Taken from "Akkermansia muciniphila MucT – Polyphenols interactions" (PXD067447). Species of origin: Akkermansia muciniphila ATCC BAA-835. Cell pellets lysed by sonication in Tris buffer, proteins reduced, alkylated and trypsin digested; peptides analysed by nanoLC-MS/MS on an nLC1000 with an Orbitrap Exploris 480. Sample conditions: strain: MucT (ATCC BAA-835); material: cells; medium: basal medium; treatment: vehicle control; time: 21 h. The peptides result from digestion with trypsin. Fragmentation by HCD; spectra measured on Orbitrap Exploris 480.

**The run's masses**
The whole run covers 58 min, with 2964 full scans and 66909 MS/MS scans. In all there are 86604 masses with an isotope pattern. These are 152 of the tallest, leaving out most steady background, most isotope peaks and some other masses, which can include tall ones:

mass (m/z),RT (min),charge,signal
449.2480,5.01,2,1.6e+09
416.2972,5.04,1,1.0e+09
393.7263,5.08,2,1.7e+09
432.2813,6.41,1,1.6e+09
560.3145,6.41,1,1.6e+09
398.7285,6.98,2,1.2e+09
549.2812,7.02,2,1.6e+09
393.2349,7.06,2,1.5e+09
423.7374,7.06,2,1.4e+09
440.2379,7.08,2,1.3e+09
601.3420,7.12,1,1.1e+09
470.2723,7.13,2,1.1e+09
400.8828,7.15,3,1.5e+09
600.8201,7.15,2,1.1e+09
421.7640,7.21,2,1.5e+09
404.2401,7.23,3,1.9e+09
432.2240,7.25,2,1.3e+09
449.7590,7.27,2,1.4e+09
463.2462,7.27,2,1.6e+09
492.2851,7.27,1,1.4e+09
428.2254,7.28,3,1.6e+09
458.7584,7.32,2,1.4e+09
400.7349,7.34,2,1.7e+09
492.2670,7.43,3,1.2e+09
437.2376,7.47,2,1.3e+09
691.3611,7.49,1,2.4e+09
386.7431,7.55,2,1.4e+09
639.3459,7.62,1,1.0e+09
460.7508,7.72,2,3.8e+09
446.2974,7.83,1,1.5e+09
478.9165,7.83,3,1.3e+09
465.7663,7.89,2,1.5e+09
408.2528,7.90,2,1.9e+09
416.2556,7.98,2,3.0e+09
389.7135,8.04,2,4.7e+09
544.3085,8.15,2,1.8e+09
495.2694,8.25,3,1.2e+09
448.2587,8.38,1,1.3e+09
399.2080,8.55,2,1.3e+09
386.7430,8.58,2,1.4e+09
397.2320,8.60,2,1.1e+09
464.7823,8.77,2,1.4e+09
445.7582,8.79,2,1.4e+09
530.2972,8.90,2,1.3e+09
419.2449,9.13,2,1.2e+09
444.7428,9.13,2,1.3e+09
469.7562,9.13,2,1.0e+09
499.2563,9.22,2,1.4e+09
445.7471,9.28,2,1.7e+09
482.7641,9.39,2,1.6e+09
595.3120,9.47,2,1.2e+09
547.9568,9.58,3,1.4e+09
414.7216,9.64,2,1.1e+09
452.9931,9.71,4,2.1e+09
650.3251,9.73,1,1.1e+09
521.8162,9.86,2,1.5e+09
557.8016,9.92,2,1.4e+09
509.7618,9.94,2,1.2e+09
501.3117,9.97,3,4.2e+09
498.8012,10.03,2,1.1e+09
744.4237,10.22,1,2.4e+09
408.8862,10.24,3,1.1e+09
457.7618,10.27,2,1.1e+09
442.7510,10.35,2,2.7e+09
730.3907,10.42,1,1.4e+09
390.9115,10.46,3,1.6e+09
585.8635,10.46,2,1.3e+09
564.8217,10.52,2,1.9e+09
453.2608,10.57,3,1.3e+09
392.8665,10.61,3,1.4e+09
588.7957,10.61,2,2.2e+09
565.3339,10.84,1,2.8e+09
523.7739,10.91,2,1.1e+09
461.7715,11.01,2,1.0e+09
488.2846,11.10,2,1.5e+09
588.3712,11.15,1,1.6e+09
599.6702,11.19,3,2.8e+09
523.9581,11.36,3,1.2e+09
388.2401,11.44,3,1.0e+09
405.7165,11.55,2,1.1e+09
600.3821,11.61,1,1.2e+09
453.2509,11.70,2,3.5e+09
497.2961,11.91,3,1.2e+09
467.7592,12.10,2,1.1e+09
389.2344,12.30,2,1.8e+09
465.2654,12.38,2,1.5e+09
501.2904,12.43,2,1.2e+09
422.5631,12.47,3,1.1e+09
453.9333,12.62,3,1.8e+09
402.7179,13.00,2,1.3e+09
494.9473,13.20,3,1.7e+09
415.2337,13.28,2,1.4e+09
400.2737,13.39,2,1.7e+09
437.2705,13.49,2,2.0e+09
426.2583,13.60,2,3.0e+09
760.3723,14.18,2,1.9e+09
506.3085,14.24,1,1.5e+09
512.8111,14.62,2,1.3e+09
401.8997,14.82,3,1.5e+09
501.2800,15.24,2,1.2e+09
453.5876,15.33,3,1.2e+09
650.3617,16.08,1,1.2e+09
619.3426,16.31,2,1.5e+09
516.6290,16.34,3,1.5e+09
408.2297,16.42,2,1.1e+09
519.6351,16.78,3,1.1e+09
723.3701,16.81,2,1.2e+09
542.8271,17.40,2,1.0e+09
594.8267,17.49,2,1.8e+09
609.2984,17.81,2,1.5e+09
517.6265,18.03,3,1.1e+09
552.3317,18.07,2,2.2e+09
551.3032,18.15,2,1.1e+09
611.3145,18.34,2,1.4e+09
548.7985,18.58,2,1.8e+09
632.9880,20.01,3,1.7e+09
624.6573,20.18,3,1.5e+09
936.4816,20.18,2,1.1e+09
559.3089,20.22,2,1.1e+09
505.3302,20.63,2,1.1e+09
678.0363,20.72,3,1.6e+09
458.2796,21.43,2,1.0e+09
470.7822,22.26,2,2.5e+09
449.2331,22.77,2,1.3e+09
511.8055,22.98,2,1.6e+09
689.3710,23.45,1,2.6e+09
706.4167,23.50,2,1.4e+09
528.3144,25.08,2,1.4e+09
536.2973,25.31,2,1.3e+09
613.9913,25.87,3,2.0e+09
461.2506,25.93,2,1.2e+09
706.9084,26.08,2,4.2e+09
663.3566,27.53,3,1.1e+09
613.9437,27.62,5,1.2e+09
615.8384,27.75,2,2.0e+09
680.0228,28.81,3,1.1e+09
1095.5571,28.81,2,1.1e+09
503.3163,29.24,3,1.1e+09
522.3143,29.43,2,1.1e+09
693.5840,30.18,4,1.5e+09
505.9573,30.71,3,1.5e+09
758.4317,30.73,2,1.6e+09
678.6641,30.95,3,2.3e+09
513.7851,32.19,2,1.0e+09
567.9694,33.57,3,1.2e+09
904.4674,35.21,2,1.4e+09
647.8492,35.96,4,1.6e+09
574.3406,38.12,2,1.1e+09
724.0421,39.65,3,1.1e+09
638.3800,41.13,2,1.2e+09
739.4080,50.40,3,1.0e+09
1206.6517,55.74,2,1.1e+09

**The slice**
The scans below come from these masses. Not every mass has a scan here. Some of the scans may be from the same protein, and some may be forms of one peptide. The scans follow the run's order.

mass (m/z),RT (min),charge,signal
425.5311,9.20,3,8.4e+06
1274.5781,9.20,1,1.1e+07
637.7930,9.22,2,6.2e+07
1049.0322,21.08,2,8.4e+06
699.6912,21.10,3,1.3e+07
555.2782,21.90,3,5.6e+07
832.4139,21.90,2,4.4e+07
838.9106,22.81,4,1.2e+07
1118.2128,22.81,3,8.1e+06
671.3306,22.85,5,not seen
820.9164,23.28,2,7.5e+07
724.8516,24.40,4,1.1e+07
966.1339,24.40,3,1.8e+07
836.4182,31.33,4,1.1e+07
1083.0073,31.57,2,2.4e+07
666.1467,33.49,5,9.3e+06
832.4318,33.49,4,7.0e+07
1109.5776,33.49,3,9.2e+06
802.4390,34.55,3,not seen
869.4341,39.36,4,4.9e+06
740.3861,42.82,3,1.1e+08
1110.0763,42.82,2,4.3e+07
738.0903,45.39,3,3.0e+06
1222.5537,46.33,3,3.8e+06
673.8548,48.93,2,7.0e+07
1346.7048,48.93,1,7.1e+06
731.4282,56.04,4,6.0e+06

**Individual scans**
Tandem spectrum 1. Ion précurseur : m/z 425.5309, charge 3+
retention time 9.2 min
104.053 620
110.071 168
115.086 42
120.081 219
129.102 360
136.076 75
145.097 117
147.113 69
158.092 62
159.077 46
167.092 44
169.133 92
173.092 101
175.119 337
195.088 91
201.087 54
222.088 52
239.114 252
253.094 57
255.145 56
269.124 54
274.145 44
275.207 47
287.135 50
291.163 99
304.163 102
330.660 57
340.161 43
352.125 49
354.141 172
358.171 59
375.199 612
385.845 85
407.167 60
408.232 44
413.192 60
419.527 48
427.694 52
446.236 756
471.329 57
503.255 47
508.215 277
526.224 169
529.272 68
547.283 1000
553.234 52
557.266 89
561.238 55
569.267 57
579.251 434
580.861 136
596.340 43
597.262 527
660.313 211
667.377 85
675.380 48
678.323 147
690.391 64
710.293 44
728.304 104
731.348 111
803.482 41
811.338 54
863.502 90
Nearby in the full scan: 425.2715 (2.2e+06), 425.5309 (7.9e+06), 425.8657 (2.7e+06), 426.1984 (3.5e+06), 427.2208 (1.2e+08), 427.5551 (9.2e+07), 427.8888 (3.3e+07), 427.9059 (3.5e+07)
Assigned peaks:
y1	175.12
y2	304.16
y3	375.20
y4	446.24
y5	547.28
y5²⁺	274.15
y6	678.32
b2	239.11
b3	354.14
b5	526.22
b6	597.26
b7	728.30
y1-NH3	158.09
y2-NH3	287.14
y3-NH3	358.17
y5-H2O	529.27
y6-H2O	660.31
y6-H2O²⁺	330.66
y7-H2O	731.35
b4-H2O	407.17
b5-H2O	508.22
b6-H2O	579.25
b7-H2O	710.29
b8-H2O	811.34
a6	569.27
precursor-H2O³⁺	419.53
internal-AT-CO	145.10
internal-AT	173.09
internal-AE	201.09
internal-HD	253.09
imm M	104.05
imm H	110.07
Proposed peptide: THDATAMTAAER
How sure: confident, 99%
Protein: Type II and III secretion system protein (Amuc_1638, B2UM14)
Another precursor seems to contribute: FQHPVAGTYKK (3+), giving y1 147.11, y2 275.21, b3 413.19, y5 596.34, y6 667.38, y8 863.50

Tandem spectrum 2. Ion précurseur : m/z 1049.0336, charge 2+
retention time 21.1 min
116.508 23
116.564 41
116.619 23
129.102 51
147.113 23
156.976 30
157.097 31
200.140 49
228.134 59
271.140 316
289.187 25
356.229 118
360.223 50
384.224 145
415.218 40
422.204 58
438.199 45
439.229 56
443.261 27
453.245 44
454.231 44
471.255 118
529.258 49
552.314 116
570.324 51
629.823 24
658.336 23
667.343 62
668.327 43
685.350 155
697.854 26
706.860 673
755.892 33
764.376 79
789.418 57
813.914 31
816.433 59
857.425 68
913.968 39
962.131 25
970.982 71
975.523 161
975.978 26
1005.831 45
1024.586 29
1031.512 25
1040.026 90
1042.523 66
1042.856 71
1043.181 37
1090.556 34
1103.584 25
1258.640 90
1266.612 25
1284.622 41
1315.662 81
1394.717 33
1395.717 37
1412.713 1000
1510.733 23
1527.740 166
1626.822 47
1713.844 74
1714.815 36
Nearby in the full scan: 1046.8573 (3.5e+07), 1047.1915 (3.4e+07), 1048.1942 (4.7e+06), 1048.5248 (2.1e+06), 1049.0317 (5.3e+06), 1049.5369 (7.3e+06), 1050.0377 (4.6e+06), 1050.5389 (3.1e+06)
Assigned peaks:
y1	147.11
y3	289.19
y4	360.22
y8	789.42
y10	975.52
y11	1090.56
y13	1258.64
y13²⁺	629.82
y14	1315.66
y14²⁺	658.34
y15	1412.71
y15²⁺	706.86
y16	1527.74
y16²⁺	764.38
y17	1626.82
y17²⁺	813.91
y18	1713.84
y18²⁺	857.43
y19²⁺	913.97
y20²⁺	970.98
b2	157.10
b3	271.14
b4	384.22
b5	471.26
b6	570.32
b7	685.35
b21²⁺	975.98
y2-H2O	200.14
y15-H2O	1394.72
y15-H2O²⁺	697.85
b5-H2O	453.25
b5-NH3	454.23
b6-H2O	552.31
b7-H2O	667.34
b7-NH3	668.33
a2	129.10
a4	356.23
a5	443.26
precursor-H2O²⁺	1040.03
internal-NI	228.13
internal-ISVD	415.22
internal-PGPAD	438.20
y15-H2O M+1	1395.72
Proposed peptide: GVNISVDPGPADSVSARDAAAK
How sure: confident, 99%
Protein: Type II and III secretion system protein (Amuc_1638, B2UM14)

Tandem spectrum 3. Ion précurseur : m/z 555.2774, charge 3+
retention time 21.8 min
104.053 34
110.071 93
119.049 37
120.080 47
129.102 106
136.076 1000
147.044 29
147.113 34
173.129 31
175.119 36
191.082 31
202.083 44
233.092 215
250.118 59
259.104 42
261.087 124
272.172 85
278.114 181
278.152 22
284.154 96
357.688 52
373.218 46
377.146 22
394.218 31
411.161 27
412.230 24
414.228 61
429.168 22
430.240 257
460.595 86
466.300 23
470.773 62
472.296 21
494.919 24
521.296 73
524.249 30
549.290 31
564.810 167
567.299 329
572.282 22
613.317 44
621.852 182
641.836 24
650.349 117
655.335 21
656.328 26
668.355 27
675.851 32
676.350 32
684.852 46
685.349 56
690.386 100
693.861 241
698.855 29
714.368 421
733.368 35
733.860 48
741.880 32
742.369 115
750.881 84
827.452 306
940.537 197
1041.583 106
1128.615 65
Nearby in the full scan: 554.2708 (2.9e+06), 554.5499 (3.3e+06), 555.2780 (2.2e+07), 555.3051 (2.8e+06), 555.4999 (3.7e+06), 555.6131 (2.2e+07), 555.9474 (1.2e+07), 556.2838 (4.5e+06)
Assigned peaks:
y1	175.12
y2	272.17
y3	373.22
y4	430.24
y5	567.30
y5²⁺	284.15
y6	714.37
y6²⁺	357.69
y7	827.45
y7²⁺	414.23
y8	940.54
y8²⁺	470.77
y9	1041.58
y9²⁺	521.30
y10	1128.62
y10²⁺	564.81
y12²⁺	650.35
y13²⁺	693.86
y14²⁺	750.88
b2	278.11
y4-H2O	412.23
y5-H2O	549.29
y11-NH3²⁺	613.32
y12-NH3²⁺	641.84
y13-H2O²⁺	684.85
y13-NH3²⁺	685.35
y14-H2O²⁺	741.88
y14-NH3²⁺	742.37
b2-NH3	261.09
a2	250.12
internal-NS	202.08
internal-NSG	259.10
imm H	110.07
imm F	120.08
imm Y	136.08
Proposed peptide: YNSGNSTLLFHGTPR
How sure: confident, 99%
Protein: Type II and III secretion system protein (Amuc_1638, B2UM14)

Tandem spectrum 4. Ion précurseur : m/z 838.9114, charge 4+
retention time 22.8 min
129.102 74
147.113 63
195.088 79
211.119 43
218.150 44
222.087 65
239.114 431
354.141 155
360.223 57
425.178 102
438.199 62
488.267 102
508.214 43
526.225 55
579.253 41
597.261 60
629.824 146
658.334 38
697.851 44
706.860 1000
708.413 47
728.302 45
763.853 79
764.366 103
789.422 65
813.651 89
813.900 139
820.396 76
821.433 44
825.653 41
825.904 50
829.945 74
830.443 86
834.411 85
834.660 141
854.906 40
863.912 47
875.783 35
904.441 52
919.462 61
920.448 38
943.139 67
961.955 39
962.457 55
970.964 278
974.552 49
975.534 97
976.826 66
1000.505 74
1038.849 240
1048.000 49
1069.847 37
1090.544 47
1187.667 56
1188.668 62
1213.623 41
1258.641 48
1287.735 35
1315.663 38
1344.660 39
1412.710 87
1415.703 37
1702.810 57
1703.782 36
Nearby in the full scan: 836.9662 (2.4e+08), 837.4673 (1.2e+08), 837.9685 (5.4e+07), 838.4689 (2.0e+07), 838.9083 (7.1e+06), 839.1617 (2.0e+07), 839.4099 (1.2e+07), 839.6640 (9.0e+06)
Against scan 2, this peptide measures about 1255.56 Da heavier. Shared peaks include that scan's y13, y13²⁺, y14, y14²⁺, y15, y15²⁺, y16²⁺ and y17²⁺.
Assigned peaks:
y1	147.11
y2	218.15
y4	360.22
y6³⁺	211.12
y8	789.42
y10	975.53
y10²⁺	488.27
y11	1090.54
y13	1258.64
y13²⁺	629.82
y14	1315.66
y14²⁺	658.33
y15	1412.71
y15²⁺	706.86
y16²⁺	764.37
y17²⁺	813.90
y27³⁺	875.78
y28³⁺	919.46
y29³⁺	943.14
y30³⁺	976.83
y31³⁺	1000.51
y32³⁺	1038.85
y33⁴⁺	813.65
b2	239.11
b3	354.14
b4	425.18
b5	526.23
b6	597.26
b7	728.30
b15²⁺	763.85
b16²⁺	820.40
b17²⁺	863.91
b19²⁺	970.96
b21²⁺	1048.00
y1-H2O	129.10
y15-H2O²⁺	697.85
b5-H2O	508.21
b6-H2O	579.25
b17-H2O²⁺	854.91
b18-H2O²⁺	904.44
b19-H2O²⁺	961.96
b19-NH3²⁺	962.46
precursor-H2O⁴⁺	834.41
precursor-NH3⁴⁺	834.66
internal-PGPAD	438.20
Proposed peptide: THDATAMTAAERGVNISVDPGPADSVSARDAAAK
How sure: confident, 99%
Protein: Type II and III secretion system protein (Amuc_1638, B2UM14)

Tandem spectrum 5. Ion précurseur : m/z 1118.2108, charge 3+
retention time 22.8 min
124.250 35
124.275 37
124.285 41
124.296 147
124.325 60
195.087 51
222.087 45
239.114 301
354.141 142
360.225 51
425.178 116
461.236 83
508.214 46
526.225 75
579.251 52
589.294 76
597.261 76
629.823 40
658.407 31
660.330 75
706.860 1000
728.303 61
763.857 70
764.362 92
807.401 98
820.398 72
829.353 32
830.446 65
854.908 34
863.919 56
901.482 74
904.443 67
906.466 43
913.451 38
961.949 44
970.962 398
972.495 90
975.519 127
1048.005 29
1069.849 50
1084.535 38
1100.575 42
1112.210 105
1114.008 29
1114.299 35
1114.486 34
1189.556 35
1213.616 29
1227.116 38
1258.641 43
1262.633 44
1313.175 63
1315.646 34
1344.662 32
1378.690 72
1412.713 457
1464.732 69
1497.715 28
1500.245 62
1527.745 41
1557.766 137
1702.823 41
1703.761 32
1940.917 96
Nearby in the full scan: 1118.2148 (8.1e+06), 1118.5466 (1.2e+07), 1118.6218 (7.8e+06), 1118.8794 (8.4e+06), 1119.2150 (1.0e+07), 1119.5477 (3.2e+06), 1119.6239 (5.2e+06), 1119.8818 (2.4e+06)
Same neutral mass as scan 4, at another charge and at about the same time. Shared peaks include that scan's b21²⁺, y4, y10, y13, y13²⁺, y14, y15 and y15²⁺.
Assigned peaks:
y4	360.23
y10	975.52
y13	1258.64
y13²⁺	629.82
y14	1315.65
y15	1412.71
y15²⁺	706.86
y16	1527.75
y25²⁺	1227.12
y26²⁺	1262.63
y27²⁺	1313.18
y28²⁺	1378.69
y30²⁺	1464.73
y31²⁺	1500.25
y32²⁺	1557.77
y33³⁺	1084.54
b2	239.11
b3	354.14
b4	425.18
b5	526.23
b6	597.26
b7	728.30
b8	829.35
b15²⁺	763.86
b16²⁺	820.40
b17²⁺	863.92
b18²⁺	913.45
b19	1940.92
b19²⁺	970.96
b21²⁺	1048.01
b24²⁺	1189.56
b5-H2O	508.21
b6-H2O	579.25
b17-H2O²⁺	854.91
b18-H2O²⁺	904.44
b19-H2O²⁺	961.95
precursor-H2O³⁺	1112.21
b15²⁺ M+1	764.36
Proposed peptide: THDATAMTAAERGVNISVDPGPADSVSARDAAAK
How sure: confident, 99%
Protein: Type II and III secretion system protein (Amuc_1638, B2UM14)

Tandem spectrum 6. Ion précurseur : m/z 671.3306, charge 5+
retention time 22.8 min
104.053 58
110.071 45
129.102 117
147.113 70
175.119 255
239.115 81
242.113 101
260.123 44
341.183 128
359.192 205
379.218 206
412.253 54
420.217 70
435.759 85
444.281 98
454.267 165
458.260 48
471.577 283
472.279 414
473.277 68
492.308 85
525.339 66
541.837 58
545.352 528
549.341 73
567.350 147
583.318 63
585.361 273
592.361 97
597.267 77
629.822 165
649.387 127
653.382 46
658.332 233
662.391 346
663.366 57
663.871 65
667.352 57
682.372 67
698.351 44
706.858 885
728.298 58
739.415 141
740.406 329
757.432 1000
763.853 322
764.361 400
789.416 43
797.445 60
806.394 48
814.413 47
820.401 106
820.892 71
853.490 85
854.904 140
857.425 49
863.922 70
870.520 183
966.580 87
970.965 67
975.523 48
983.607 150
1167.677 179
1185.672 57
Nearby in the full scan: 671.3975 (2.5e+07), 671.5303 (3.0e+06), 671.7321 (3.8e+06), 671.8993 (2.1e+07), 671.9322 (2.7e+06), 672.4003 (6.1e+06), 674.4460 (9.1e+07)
The same neutral mass as scan 4, at another charge and at about the same time. Recurring here: scan 4's b19²⁺, y1, y8, y10, y13²⁺, y14²⁺, y15²⁺ and y16²⁺.
Assigned peaks:
y1	147.11
y8	789.42
y10	975.52
y13²⁺	629.82
y13³⁺	420.22
y14²⁺	658.33
y15²⁺	706.86
y15³⁺	471.58
y16²⁺	764.36
y18²⁺	857.43
b2	239.12
b6	597.27
b7	728.30
b15²⁺	763.85
b16²⁺	820.40
b17²⁺	863.92
b19²⁺	970.97
y1-H2O	129.10
y15-NH3²⁺	698.35
b17-H2O²⁺	854.90
imm M	104.05
imm H	110.07
Proposed peptide: THDATAMTAAERGVNISVDPGPADSVSARDAAAK
How sure: fairly confident, 90%
Protein: Type II and III secretion system protein (Amuc_1638, B2UM14)
Another precursor seems to contribute: ASTVLIPDTIRR (2+), giving y1 175.12, b3 260.12, b4 359.19, b5 472.28, y4 545.35, b6 585.36, y6 757.43, b8 797.45, y7 870.52, y8 983.61, b11 1167.68

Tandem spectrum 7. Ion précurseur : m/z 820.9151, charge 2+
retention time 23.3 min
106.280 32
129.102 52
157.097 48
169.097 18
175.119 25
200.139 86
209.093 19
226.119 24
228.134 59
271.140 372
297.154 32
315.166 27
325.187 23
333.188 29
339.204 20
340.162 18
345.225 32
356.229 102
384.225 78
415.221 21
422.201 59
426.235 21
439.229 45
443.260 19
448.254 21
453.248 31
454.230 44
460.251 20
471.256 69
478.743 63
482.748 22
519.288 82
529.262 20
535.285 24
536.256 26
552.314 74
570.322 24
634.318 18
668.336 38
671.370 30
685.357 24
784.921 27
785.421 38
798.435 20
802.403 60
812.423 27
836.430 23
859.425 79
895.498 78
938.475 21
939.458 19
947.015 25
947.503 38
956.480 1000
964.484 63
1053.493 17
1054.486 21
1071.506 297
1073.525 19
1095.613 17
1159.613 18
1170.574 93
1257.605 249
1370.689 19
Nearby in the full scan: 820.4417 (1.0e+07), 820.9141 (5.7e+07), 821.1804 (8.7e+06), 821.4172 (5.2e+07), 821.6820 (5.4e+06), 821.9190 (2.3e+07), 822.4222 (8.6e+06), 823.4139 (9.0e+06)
Compared with scan 2, this peptide measures about 456.24 Da lighter. Recurring here: scan 2's b2, b3, b4, b5, b6 and b7. Shifted by that mass: scan 2's y8 to 333.19 (y3 here), y10 to 519.29 (y5 here), y11 to 634.32 (y6 here), y13 to 802.40 (y8 here), y14 to 859.43 (y9 here).
Assigned peaks:
y1	175.12
y3	333.19
y5	519.29
y6	634.32
y8	802.40
y9	859.43
y10	956.48
y10²⁺	478.74
y11	1071.51
y11²⁺	536.26
y12	1170.57
y13	1257.61
y14	1370.69
b2	157.10
b3	271.14
b4	384.23
b5	471.26
b6	570.32
b7	685.36
y10-H2O	938.48
y10-NH3	939.46
y11-H2O	1053.49
y11-NH3	1054.49
b5-H2O	453.25
b5-NH3	454.23
b6-H2O	552.31
a2	129.10
a4	356.23
a5	443.26
internal-PA	169.10
internal-NI-CO	200.14
internal-GPA	226.12
internal-NI	228.13
internal-NIS-H2O	297.15
internal-NIS	315.17
internal-ISVD	415.22
Proposed peptide: GVNISVDPGPADSVSAR
How sure: confident, 99%
Protein: Type II and III secretion system protein (Amuc_1638, B2UM14)
Another precursor seems to contribute: TPSRPEPAQPAANAPAADTVDKSLPPAAVNGIR (4+), giving y3 345.23, b6 668.34, b8 836.43, b9 964.48

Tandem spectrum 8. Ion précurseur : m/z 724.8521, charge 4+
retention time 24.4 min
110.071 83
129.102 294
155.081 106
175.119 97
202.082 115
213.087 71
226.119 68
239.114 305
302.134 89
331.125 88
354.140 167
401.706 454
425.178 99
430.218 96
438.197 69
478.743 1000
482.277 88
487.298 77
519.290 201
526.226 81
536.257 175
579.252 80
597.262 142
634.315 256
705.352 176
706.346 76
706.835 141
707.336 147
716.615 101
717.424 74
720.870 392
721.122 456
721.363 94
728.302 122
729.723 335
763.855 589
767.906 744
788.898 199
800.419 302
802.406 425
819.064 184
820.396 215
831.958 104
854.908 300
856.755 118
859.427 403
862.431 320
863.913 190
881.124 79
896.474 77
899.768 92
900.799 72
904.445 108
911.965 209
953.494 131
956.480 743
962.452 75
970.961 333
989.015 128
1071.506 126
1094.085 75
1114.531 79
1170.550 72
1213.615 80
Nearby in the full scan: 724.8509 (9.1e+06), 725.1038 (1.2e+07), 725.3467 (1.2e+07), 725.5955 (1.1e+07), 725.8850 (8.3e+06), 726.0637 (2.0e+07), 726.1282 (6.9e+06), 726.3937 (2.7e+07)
Compared with scan 5, this peptide measures about 456.23 Da lighter. The peaks in common include that scan's b4, b5, b6, b7, b15²⁺, b16²⁺, b17²⁺ and b19²⁺. Shifted by that mass, divided by the ion's charge: scan 5's y10 to 519.29 (y5 here), y13 to 802.41 (y8 here), y13²⁺ to 401.71 (y8²⁺ here), y14 to 859.43 (y9 here), y15 to 956.48 (y10 here).
Assigned peaks:
y1	175.12
y5	519.29
y6	634.32
y7	705.35
y8	802.41
y8²⁺	401.71
y9	859.43
y9²⁺	430.22
y10	956.48
y10²⁺	478.74
y11	1071.51
y11²⁺	536.26
b2	239.11
b3	354.14
b4	425.18
b5	526.23
b6	597.26
b7	728.30
b14²⁺	706.84
b15²⁺	763.86
b16²⁺	820.40
b17²⁺	863.91
b19²⁺	970.96
b6-H2O	579.25
b17-H2O²⁺	854.91
b18-H2O²⁺	904.45
b19-NH3²⁺	962.45
internal-PG	155.08
internal-DP	213.09
internal-GPA	226.12
internal-SVD	302.13
internal-PGPAD	438.20
imm H	110.07
b14²⁺ M+1	707.34
Proposed peptide: THDATAMTAAERGVNISVDPGPADSVSAR
How sure: confident, 99%
Protein: Type II and III secretion system protein (Amuc_1638, B2UM14)

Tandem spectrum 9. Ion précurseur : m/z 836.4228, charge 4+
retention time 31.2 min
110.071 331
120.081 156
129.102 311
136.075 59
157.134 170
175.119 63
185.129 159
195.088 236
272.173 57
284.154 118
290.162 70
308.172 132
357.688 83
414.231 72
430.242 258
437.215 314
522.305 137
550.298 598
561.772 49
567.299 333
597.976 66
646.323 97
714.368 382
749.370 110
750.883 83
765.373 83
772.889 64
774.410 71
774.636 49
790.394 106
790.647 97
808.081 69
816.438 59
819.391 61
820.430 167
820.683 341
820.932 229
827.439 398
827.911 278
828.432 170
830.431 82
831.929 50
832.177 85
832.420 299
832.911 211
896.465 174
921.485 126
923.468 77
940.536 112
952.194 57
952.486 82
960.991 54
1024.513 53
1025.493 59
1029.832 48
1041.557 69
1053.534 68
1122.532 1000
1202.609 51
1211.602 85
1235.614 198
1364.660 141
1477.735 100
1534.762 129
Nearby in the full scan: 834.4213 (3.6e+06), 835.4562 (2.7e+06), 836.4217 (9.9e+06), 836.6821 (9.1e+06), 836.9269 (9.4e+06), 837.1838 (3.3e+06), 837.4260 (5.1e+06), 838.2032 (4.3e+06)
Relative to scan 3, this peptide measures about 1678.85 Da heavier. Shared peaks include that scan's y4, y5, y5²⁺, y6, y6²⁺, y7²⁺, y8 and y14²⁺.
Assigned peaks:
y1	175.12
y2	272.17
y4	430.24
y5	567.30
y5²⁺	284.15
y6	714.37
y6²⁺	357.69
y7²⁺	414.23
y8	940.54
y14²⁺	750.88
y15²⁺	832.42
y16²⁺	896.47
y16³⁺	597.98
y22²⁺	1211.60
y22³⁺	808.08
y29³⁺	1053.53
y29⁴⁺	790.39
b2	185.13
b7	646.32
b8	774.41
b9	921.49
b29³⁺	1024.51
y22-H2O²⁺	1202.61
b15-NH3	1534.76
a2	157.13
precursor-CH4SO⁴⁺	820.43
precursor-H2O⁴⁺	831.93
precursor-NH3⁴⁺	832.18
internal-HG	195.09
imm H	110.07
imm F	120.08
imm Y	136.08
y29⁴⁺ M+1	790.65
precursor-CH4SO⁴⁺ M+1	820.68
precursor-CH4SO⁴⁺ M+2	820.93
Proposed peptide: ALASM(+15.99)GVKFPEGSFIKYNSGNSTLLFHGTPR
How sure: fairly confident, 90%
Protein: Type II and III secretion system protein (Amuc_1638, B2UM14)

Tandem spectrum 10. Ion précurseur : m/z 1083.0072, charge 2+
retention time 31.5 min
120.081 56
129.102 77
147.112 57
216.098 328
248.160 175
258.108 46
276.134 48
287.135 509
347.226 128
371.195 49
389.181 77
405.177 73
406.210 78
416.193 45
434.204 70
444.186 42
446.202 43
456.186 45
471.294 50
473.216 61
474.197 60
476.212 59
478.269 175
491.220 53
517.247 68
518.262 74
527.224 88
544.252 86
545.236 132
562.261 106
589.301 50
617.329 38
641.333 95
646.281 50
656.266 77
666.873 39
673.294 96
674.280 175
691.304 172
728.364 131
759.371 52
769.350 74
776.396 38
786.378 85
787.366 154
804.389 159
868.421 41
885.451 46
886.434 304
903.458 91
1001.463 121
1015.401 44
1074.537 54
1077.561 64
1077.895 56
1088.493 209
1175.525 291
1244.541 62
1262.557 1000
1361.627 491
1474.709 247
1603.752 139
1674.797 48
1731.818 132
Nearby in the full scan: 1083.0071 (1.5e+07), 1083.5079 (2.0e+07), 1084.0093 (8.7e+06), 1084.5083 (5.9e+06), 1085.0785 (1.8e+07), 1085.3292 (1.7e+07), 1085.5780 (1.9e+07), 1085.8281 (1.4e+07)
Assigned peaks:
y1	147.11
y2	248.16
y3	347.23
y4	478.27
y5	641.33
y6	728.36
y8	886.43
y9	1001.46
y10	1088.49
y11	1175.53
y12	1262.56
y13	1361.63
y14	1474.71
y15	1603.75
y16	1674.80
y17	1731.82
b2	216.10
b3	287.14
b4	434.20
b5	491.22
b6	562.26
b7	691.30
b8	804.39
b9	903.46
y1-H2O	129.10
y8-H2O	868.42
y12-H2O	1244.54
b4-H2O	416.19
b5-H2O	473.22
b5-NH3	474.20
b6-H2O	544.25
b6-NH3	545.24
b7-H2O	673.29
b7-NH3	674.28
b8-H2O	786.38
b8-NH3	787.37
b9-H2O	885.45
a4	406.21
a8	776.40
internal-GAE	258.11
internal-AFG	276.13
internal-GAEL	371.20
internal-FGAE	405.18
imm F	120.08
Proposed peptide: TNAFGAELVSSSDGTSYMVTK
How sure: confident, 99%
Protein: Type II and III secretion system protein (Amuc_1638, B2UM14)

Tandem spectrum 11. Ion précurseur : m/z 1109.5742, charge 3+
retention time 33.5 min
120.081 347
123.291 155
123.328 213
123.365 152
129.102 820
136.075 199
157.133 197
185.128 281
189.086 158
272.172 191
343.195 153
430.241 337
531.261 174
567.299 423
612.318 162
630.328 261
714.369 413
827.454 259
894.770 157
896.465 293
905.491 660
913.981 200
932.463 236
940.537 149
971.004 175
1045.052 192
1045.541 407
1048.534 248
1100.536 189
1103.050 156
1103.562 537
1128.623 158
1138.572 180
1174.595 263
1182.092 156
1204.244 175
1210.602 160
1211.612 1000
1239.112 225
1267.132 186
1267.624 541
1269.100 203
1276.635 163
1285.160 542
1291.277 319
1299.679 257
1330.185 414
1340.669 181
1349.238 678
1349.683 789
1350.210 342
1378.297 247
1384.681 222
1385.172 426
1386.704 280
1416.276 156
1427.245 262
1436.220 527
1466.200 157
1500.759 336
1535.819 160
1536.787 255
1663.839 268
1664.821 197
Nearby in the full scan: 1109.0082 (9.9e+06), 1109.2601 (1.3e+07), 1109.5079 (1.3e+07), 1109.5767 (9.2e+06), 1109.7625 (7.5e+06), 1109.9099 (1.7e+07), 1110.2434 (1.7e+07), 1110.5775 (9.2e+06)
Compared with scan 9, this peptide measures about 15.96 Da lighter. The peaks in common include that scan's b2, y2, y4, y5, y6, y8, y16²⁺ and y22²⁺.
Assigned peaks:
y2	272.17
y4	430.24
y5	567.30
y6	714.37
y7	827.45
y8	940.54
y10	1128.62
y12	1299.68
y13	1386.70
y14	1500.76
y15	1663.84
y16²⁺	896.47
y22²⁺	1211.61
y23²⁺	1285.16
y26²⁺	1427.25
b2	185.13
b4	343.20
b6	531.26
b7	630.33
b9	905.49
b17²⁺	913.98
b18²⁺	971.00
y23-NH3²⁺	1276.64
y24-NH3²⁺	1340.67
b7-H2O	612.32
a2	157.13
precursor-H2O³⁺	1103.56
internal-ST	189.09
imm F	120.08
imm Y	136.08
Proposed peptide: ALASMGVKFPEGSFIKYNSGNSTLLFHGTPR
How sure: confident, 99%
Protein: Type II and III secretion system protein (Amuc_1638, B2UM14)

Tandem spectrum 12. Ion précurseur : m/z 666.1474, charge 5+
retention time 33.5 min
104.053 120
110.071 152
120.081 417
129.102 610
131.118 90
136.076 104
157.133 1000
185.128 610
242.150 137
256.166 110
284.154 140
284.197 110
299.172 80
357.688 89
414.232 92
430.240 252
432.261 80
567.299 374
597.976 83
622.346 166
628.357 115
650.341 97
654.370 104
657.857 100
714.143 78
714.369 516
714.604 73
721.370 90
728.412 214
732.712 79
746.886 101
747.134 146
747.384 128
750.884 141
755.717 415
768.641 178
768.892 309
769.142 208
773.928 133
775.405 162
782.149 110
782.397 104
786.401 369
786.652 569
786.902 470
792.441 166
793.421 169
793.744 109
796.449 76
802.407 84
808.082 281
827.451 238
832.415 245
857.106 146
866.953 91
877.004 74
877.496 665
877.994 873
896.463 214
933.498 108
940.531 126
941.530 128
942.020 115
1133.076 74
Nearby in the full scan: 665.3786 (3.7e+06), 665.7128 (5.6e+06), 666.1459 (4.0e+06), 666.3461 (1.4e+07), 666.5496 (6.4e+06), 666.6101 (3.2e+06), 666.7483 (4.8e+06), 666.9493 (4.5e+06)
Same neutral mass as scan 11, at another charge and at about the same time. Shared peaks include that scan's b2, y4, y5, y6, y7, y8 and y16²⁺.
Assigned peaks:
y4	430.24
y5	567.30
y5²⁺	284.15
y6	714.37
y6²⁺	357.69
y7	827.45
y7²⁺	414.23
y8	940.53
y12²⁺	650.34
y14²⁺	750.88
y15²⁺	832.42
y16²⁺	896.46
y16³⁺	597.98
y20³⁺	732.71
y22³⁺	808.08
y23³⁺	857.11
b2	185.13
b3	256.17
a2	157.13
internal-GVKF	432.26
imm M	104.05
imm H	110.07
imm F	120.08
imm Y	136.08
y8 M+1	941.53
Proposed peptide: ALASMGVKFPEGSFIKYNSGNSTLLFHGTPR
How sure: fairly confident, 90%
Protein: Type II and III secretion system protein (Amuc_1638, B2UM14)

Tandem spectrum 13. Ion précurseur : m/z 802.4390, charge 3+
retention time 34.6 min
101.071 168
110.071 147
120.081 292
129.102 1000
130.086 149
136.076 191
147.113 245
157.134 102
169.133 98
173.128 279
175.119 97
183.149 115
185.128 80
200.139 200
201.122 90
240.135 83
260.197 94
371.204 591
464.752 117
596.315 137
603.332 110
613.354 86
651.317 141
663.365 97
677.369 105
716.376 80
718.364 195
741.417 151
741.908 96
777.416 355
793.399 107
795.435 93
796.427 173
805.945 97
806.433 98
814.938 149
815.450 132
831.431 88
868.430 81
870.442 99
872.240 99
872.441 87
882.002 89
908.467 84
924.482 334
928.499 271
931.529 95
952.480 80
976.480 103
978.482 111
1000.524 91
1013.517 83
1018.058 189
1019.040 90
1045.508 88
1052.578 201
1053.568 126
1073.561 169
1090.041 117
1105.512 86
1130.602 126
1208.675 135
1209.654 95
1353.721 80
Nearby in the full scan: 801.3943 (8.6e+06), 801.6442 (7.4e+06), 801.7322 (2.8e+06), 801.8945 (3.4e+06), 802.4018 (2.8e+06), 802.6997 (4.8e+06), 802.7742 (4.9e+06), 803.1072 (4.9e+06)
Assigned peaks:
y1	147.11
y2	260.20
y7	777.42
y8	924.48
y9	1052.58
y11	1208.68
y19²⁺	1018.06
b3	371.20
b5	596.32
b13	1353.72
b13²⁺	677.37
b14²⁺	741.42
b20²⁺	1073.56
y1-H2O	129.10
y1-NH3	130.09
b2-NH3²⁺	120.08
b15-NH3²⁺	806.43
imm Q	101.07
Proposed peptide: RVDPQKALASMGVKFPEGSFIK
How sure: fairly confident, 90%
Protein: Type II and III secretion system protein (Amuc_1638, B2UM14)

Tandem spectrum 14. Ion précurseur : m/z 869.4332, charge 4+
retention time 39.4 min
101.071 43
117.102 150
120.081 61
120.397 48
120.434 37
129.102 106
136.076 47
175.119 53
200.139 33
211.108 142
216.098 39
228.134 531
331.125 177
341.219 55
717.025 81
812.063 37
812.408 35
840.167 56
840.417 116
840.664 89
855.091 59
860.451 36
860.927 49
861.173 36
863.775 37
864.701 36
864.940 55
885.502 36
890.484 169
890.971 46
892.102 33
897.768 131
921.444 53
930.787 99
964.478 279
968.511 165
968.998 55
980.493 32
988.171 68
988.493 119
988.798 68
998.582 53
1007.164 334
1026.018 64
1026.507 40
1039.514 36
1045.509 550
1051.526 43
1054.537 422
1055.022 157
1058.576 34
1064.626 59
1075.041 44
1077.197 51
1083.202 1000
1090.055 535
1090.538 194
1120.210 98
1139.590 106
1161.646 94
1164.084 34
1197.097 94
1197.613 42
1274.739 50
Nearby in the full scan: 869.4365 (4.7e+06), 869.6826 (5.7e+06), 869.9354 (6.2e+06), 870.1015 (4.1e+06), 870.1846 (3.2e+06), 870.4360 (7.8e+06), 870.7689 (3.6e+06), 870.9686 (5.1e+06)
Assigned peaks:
y1	175.12
y9	921.44
y19²⁺	1075.04
y19³⁺	717.03
y22³⁺	812.06
y23³⁺	855.09
y24³⁺	897.77
y25³⁺	930.79
y26³⁺	964.48
y27³⁺	988.17
y28³⁺	1007.16
y29³⁺	1045.51
y30³⁺	1083.20
b2	228.13
b3	341.22
b2-NH3	211.11
a2	200.14
precursor-H2O⁴⁺	864.94
internal-SQ	216.10
imm Q	101.07
imm Y	136.08
Proposed peptide: VQLDGATVQEAVDYLRSQARTHDATAMTAAER
How sure: fairly confident, 90%
Protein: Type II and III secretion system protein (Amuc_1638, B2UM14)

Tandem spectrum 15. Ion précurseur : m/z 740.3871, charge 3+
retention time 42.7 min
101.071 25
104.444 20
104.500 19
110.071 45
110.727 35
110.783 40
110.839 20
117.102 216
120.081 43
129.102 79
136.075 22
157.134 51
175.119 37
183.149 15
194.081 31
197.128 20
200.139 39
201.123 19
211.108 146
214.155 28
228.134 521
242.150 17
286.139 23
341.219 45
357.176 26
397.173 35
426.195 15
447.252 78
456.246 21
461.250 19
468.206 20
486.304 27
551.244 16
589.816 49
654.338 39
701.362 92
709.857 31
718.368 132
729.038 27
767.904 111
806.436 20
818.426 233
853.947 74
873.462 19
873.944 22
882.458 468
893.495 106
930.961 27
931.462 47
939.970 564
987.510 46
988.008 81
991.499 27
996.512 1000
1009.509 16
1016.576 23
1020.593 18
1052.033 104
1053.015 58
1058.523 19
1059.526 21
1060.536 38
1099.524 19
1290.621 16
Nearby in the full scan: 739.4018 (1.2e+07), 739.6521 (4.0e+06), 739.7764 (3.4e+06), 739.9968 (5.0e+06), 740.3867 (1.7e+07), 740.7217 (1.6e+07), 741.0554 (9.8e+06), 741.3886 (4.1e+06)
Against scan 14, this peptide measures about 1255.56 Da lighter. Shared peaks include scan 14's b2, b3 and y1. Shifted by that mass, divided by the ion's charge: scan 14's y19²⁺ to 447.25 (y7²⁺ here).
Assigned peaks:
y1	175.12
y4	461.25
y7	893.50
y7²⁺	447.25
y10²⁺	589.82
y11²⁺	654.34
y12²⁺	718.37
y13²⁺	767.90
y14²⁺	818.43
y15²⁺	853.95
y16²⁺	882.46
y17²⁺	939.97
y18²⁺	996.51
y19²⁺	1060.54
b2	228.13
b3	341.22
b4	456.25
b18²⁺	987.51
y8-NH3	991.50
y12-NH3²⁺	709.86
y16-NH3²⁺	873.94
y17-H2O²⁺	930.96
y17-NH3²⁺	931.46
y18-NH3²⁺	988.01
y19-NH3²⁺	1052.03
b2-NH3	211.11
a2	200.14
internal-TV	201.12
internal-QL-CO	214.16
internal-QL	242.15
internal-LDG	286.14
internal-QLD	357.18
imm Q	101.07
imm Y	136.08
Proposed peptide: VQLDGATVQEAVDYLRSQAR
How sure: confident, 99%
Protein: Type II and III secretion system protein (Amuc_1638, B2UM14)

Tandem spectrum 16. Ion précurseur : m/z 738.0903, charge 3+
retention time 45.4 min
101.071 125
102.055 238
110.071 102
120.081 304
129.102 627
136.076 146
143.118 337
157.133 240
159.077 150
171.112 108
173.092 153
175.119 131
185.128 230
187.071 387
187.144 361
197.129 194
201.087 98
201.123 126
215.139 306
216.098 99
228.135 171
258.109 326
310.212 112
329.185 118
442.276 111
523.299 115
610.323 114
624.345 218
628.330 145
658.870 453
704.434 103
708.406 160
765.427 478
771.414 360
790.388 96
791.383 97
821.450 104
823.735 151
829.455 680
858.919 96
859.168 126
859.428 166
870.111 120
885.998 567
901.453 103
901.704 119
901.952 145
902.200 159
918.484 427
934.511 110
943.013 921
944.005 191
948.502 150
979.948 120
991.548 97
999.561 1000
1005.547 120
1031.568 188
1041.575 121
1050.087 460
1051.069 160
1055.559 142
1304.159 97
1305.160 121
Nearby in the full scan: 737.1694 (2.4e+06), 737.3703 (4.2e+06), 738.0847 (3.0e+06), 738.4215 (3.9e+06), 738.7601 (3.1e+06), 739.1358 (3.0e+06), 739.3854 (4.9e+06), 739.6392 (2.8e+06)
Assigned peaks:
y1	175.12
y7	821.45
y11²⁺	658.87
y12²⁺	708.41
y13²⁺	765.43
y14²⁺	829.46
y15²⁺	886.00
y16²⁺	943.01
y17²⁺	999.56
y18²⁺	1050.09
b2	215.14
b16²⁺	934.51
y18-NH3²⁺	1041.58
b2-H2O	197.13
b3-H2O	310.21
a2	187.14
internal-VA-CO	143.12
internal-AL-CO	157.13
internal-VA	171.11
internal-EA-CO	173.09
internal-AL	185.13
internal-EA	201.09
internal-LN	228.14
internal-TLN	329.19
imm Q	101.07
imm E	102.06
imm Y	136.08
Proposed peptide: ITLNLQNVPLREALEYVAR
How sure: confident, 99%
Protein: Type II and III secretion system protein (Amuc_1638, B2UM14)

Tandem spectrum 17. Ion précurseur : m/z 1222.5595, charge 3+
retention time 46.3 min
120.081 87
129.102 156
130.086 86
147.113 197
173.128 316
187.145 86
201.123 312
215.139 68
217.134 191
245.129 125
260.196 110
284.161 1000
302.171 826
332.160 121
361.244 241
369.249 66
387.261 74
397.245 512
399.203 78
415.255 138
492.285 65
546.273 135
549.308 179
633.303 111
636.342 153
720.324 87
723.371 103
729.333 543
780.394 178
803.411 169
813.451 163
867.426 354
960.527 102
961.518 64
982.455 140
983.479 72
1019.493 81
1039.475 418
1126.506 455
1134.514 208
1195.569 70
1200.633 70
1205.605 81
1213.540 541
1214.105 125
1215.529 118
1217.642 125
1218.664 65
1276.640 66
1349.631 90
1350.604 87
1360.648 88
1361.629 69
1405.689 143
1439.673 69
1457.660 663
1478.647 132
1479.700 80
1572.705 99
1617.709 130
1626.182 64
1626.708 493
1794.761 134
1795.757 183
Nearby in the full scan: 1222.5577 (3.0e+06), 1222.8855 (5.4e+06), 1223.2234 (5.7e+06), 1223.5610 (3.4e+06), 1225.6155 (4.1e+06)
Assigned peaks:
y1	147.11
y2	260.20
y3	361.24
y4	492.29
y5	549.31
y6	636.34
y7	723.37
y8	780.39
y9	867.43
y10	982.46
y11	1039.48
y12	1126.51
y13	1213.54
y15	1457.66
y15²⁺	729.33
b2	201.12
b3	302.17
b4	415.26
b8	813.45
b9	960.53
y1-H2O	129.10
y1-NH3	130.09
y15-H2O²⁺	720.32
y33-NH3²⁺	1617.71
b3-H2O	284.16
b4-H2O	397.25
a2	173.13
a4	387.26
internal-IT-CO	187.15
internal-IT	215.14
internal-PF-CO	217.13
internal-PF	245.13
internal-PFS	332.16
internal-PPGF	399.20
internal-PPGFF	546.27
internal-PPGFFS	633.30
imm F	120.08
Proposed peptide: SITLPPGFFSGLSEDSGAENSDPFSSGDSGSSGMTLK
How sure: confident, 99%
Protein: Type II and III secretion system protein (Amuc_1638, B2UM14)

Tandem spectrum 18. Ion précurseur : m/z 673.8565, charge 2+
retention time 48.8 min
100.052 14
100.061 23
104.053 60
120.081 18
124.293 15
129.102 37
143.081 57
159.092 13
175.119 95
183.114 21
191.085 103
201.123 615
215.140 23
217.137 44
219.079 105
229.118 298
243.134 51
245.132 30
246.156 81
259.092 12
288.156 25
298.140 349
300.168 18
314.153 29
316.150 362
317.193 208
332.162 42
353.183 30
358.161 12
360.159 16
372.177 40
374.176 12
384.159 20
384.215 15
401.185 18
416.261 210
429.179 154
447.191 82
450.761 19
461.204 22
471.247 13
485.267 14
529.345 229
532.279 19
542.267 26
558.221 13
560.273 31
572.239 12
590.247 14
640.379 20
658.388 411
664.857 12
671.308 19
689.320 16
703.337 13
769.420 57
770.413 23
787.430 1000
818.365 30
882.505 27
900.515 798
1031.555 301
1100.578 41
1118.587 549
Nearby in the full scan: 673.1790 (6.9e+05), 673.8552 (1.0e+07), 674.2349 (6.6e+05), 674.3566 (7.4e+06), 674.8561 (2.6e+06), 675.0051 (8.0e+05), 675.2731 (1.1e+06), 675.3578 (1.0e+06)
Assigned peaks:
y1	175.12
y2	246.16
y3	317.19
y4	416.26
y5	529.35
y6	658.39
y7	787.43
y8	900.52
y8²⁺	450.76
y9	1031.56
y10	1118.59
b2	229.12
b3	316.15
b4	447.19
b5	560.27
b6	689.32
b7	818.37
y3-NH3	300.17
y6-H2O	640.38
y7-H2O	769.42
y8-H2O	882.51
y10-H2O	1100.58
b3-H2O	298.14
b4-H2O	429.18
b5-H2O	542.27
b6-H2O	671.31
a2	201.12
a3	288.16
a5	532.28
internal-AA	143.08
internal-SM-CO	191.09
internal-LE-CO	215.14
internal-ML-CO	217.14
internal-SM	219.08
internal-LE	243.13
internal-ML	245.13
internal-EE	259.09
internal-LSM-H2O	314.15
internal-LSM	332.16
internal-LEE	372.18
internal-MLE	374.18
internal-SMLE	461.20
internal-EELV	471.25
imm M	104.05
Proposed peptide: DLSMLEELVAAR
How sure: confident, 99%
Protein: Type II and III secretion system protein (Amuc_1638, B2UM14)

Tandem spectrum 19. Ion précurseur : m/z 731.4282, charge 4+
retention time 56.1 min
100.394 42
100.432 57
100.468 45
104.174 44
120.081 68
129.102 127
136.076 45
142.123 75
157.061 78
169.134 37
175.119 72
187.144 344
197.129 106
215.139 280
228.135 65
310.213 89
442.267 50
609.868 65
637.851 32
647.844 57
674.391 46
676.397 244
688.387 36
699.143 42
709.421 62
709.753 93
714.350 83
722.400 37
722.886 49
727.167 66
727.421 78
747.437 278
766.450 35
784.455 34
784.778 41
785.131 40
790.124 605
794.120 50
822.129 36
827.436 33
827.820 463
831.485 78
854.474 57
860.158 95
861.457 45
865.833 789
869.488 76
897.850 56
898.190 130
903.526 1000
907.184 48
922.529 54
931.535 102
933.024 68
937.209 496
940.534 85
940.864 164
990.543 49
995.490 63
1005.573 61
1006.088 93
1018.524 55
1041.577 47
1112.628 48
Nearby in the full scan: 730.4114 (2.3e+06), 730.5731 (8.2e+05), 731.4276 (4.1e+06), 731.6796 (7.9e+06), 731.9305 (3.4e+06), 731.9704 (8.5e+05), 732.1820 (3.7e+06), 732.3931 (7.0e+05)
Assigned peaks:
y1	175.12
y11²⁺	609.87
y12²⁺	674.39
y14²⁺	766.45
y18³⁺	676.40
y19³⁺	709.42
y20³⁺	747.44
y21³⁺	790.12
y22³⁺	827.82
y23³⁺	865.83
y24³⁺	903.53
y25³⁺	937.21
b2	215.14
b4	442.27
b21³⁺	784.78
y18-NH3²⁺	1005.57
b2-H2O	197.13
b3-H2O	310.21
a2	187.14
precursor-NH3⁴⁺	727.17
internal-LN	228.14
imm Y	136.08
y19³⁺ M+1	709.75
precursor-NH3⁴⁺ M+1	727.42
Proposed peptide: ITLNLQNVPLREALEYVARASGLILR
How sure: fairly confident, 95%
Protein: Type II and III secretion system protein (Amuc_1638, B2UM14)

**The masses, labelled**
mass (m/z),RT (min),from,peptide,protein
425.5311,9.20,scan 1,THDATAMTAAER,Type II and III secretion system protein (B2UM14)
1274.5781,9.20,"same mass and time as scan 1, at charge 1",THDATAMTAAER,Type II and III secretion system protein (B2UM14)
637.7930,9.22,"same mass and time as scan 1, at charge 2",THDATAMTAAER,Type II and III secretion system protein (B2UM14)
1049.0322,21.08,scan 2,GVNISVDPGPADSVSARDAAAK,Type II and III secretion system protein (B2UM14)
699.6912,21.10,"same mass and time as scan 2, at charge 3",GVNISVDPGPADSVSARDAAAK,Type II and III secretion system protein (B2UM14)
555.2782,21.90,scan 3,YNSGNSTLLFHGTPR,Type II and III secretion system protein (B2UM14)
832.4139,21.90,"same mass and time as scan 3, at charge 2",YNSGNSTLLFHGTPR,Type II and III secretion system protein (B2UM14)
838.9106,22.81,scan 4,THDATAMTAAERGVNISVDPGPADSVSARDAAAK,Type II and III secretion system protein (B2UM14)
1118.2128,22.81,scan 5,THDATAMTAAERGVNISVDPGPADSVSARDAAAK,Type II and III secretion system protein (B2UM14)
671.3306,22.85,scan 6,THDATAMTAAERGVNISVDPGPADSVSARDAAAK,Type II and III secretion system protein (B2UM14)
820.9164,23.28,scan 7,GVNISVDPGPADSVSAR,Type II and III secretion system protein (B2UM14)
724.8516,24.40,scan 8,THDATAMTAAERGVNISVDPGPADSVSAR,Type II and III secretion system protein (B2UM14)
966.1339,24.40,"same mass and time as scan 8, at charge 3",THDATAMTAAERGVNISVDPGPADSVSAR,Type II and III secretion system protein (B2UM14)
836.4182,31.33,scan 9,ALASM(+15.99)GVKFPEGSFIKYNSGNSTLLFHGTPR,Type II and III secretion system protein (B2UM14)
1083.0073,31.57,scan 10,TNAFGAELVSSSDGTSYMVTK,Type II and III secretion system protein (B2UM14)
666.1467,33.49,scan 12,ALASMGVKFPEGSFIKYNSGNSTLLFHGTPR,Type II and III secretion system protein (B2UM14)
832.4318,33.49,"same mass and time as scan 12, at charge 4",ALASMGVKFPEGSFIKYNSGNSTLLFHGTPR,Type II and III secretion system protein (B2UM14)
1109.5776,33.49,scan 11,ALASMGVKFPEGSFIKYNSGNSTLLFHGTPR,Type II and III secretion system protein (B2UM14)
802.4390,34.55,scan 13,RVDPQKALASMGVKFPEGSFIK,Type II and III secretion system protein (B2UM14)
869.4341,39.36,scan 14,VQLDGATVQEAVDYLRSQARTHDATAMTAAER,Type II and III secretion system protein (B2UM14)
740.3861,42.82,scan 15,VQLDGATVQEAVDYLRSQAR,Type II and III secretion system protein (B2UM14)
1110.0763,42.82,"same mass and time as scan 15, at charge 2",VQLDGATVQEAVDYLRSQAR,Type II and III secretion system protein (B2UM14)
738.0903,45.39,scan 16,ITLNLQNVPLREALEYVAR,Type II and III secretion system protein (B2UM14)
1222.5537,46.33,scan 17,SITLPPGFFSGLSEDSGAENSDPFSSGDSGSSGMTLK,Type II and III secretion system protein (B2UM14)
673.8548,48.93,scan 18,DLSMLEELVAAR,Type II and III secretion system protein (B2UM14)
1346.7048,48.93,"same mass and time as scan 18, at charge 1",DLSMLEELVAAR,Type II and III secretion system protein (B2UM14)
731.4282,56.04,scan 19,ITLNLQNVPLREALEYVARASGLILR,Type II and III secretion system protein (B2UM14)

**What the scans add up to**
- Scans 1, 2, 3, 4, 5, 6, 7, 8, 9, 10, 11, 12, 13, 14, 15, 16, 17, 18 and 19: 15 peptides of Type II and III secretion system protein (Amuc_1638, B2UM14). These scans cover residues 265-318 and 320-452 of its 833 residues.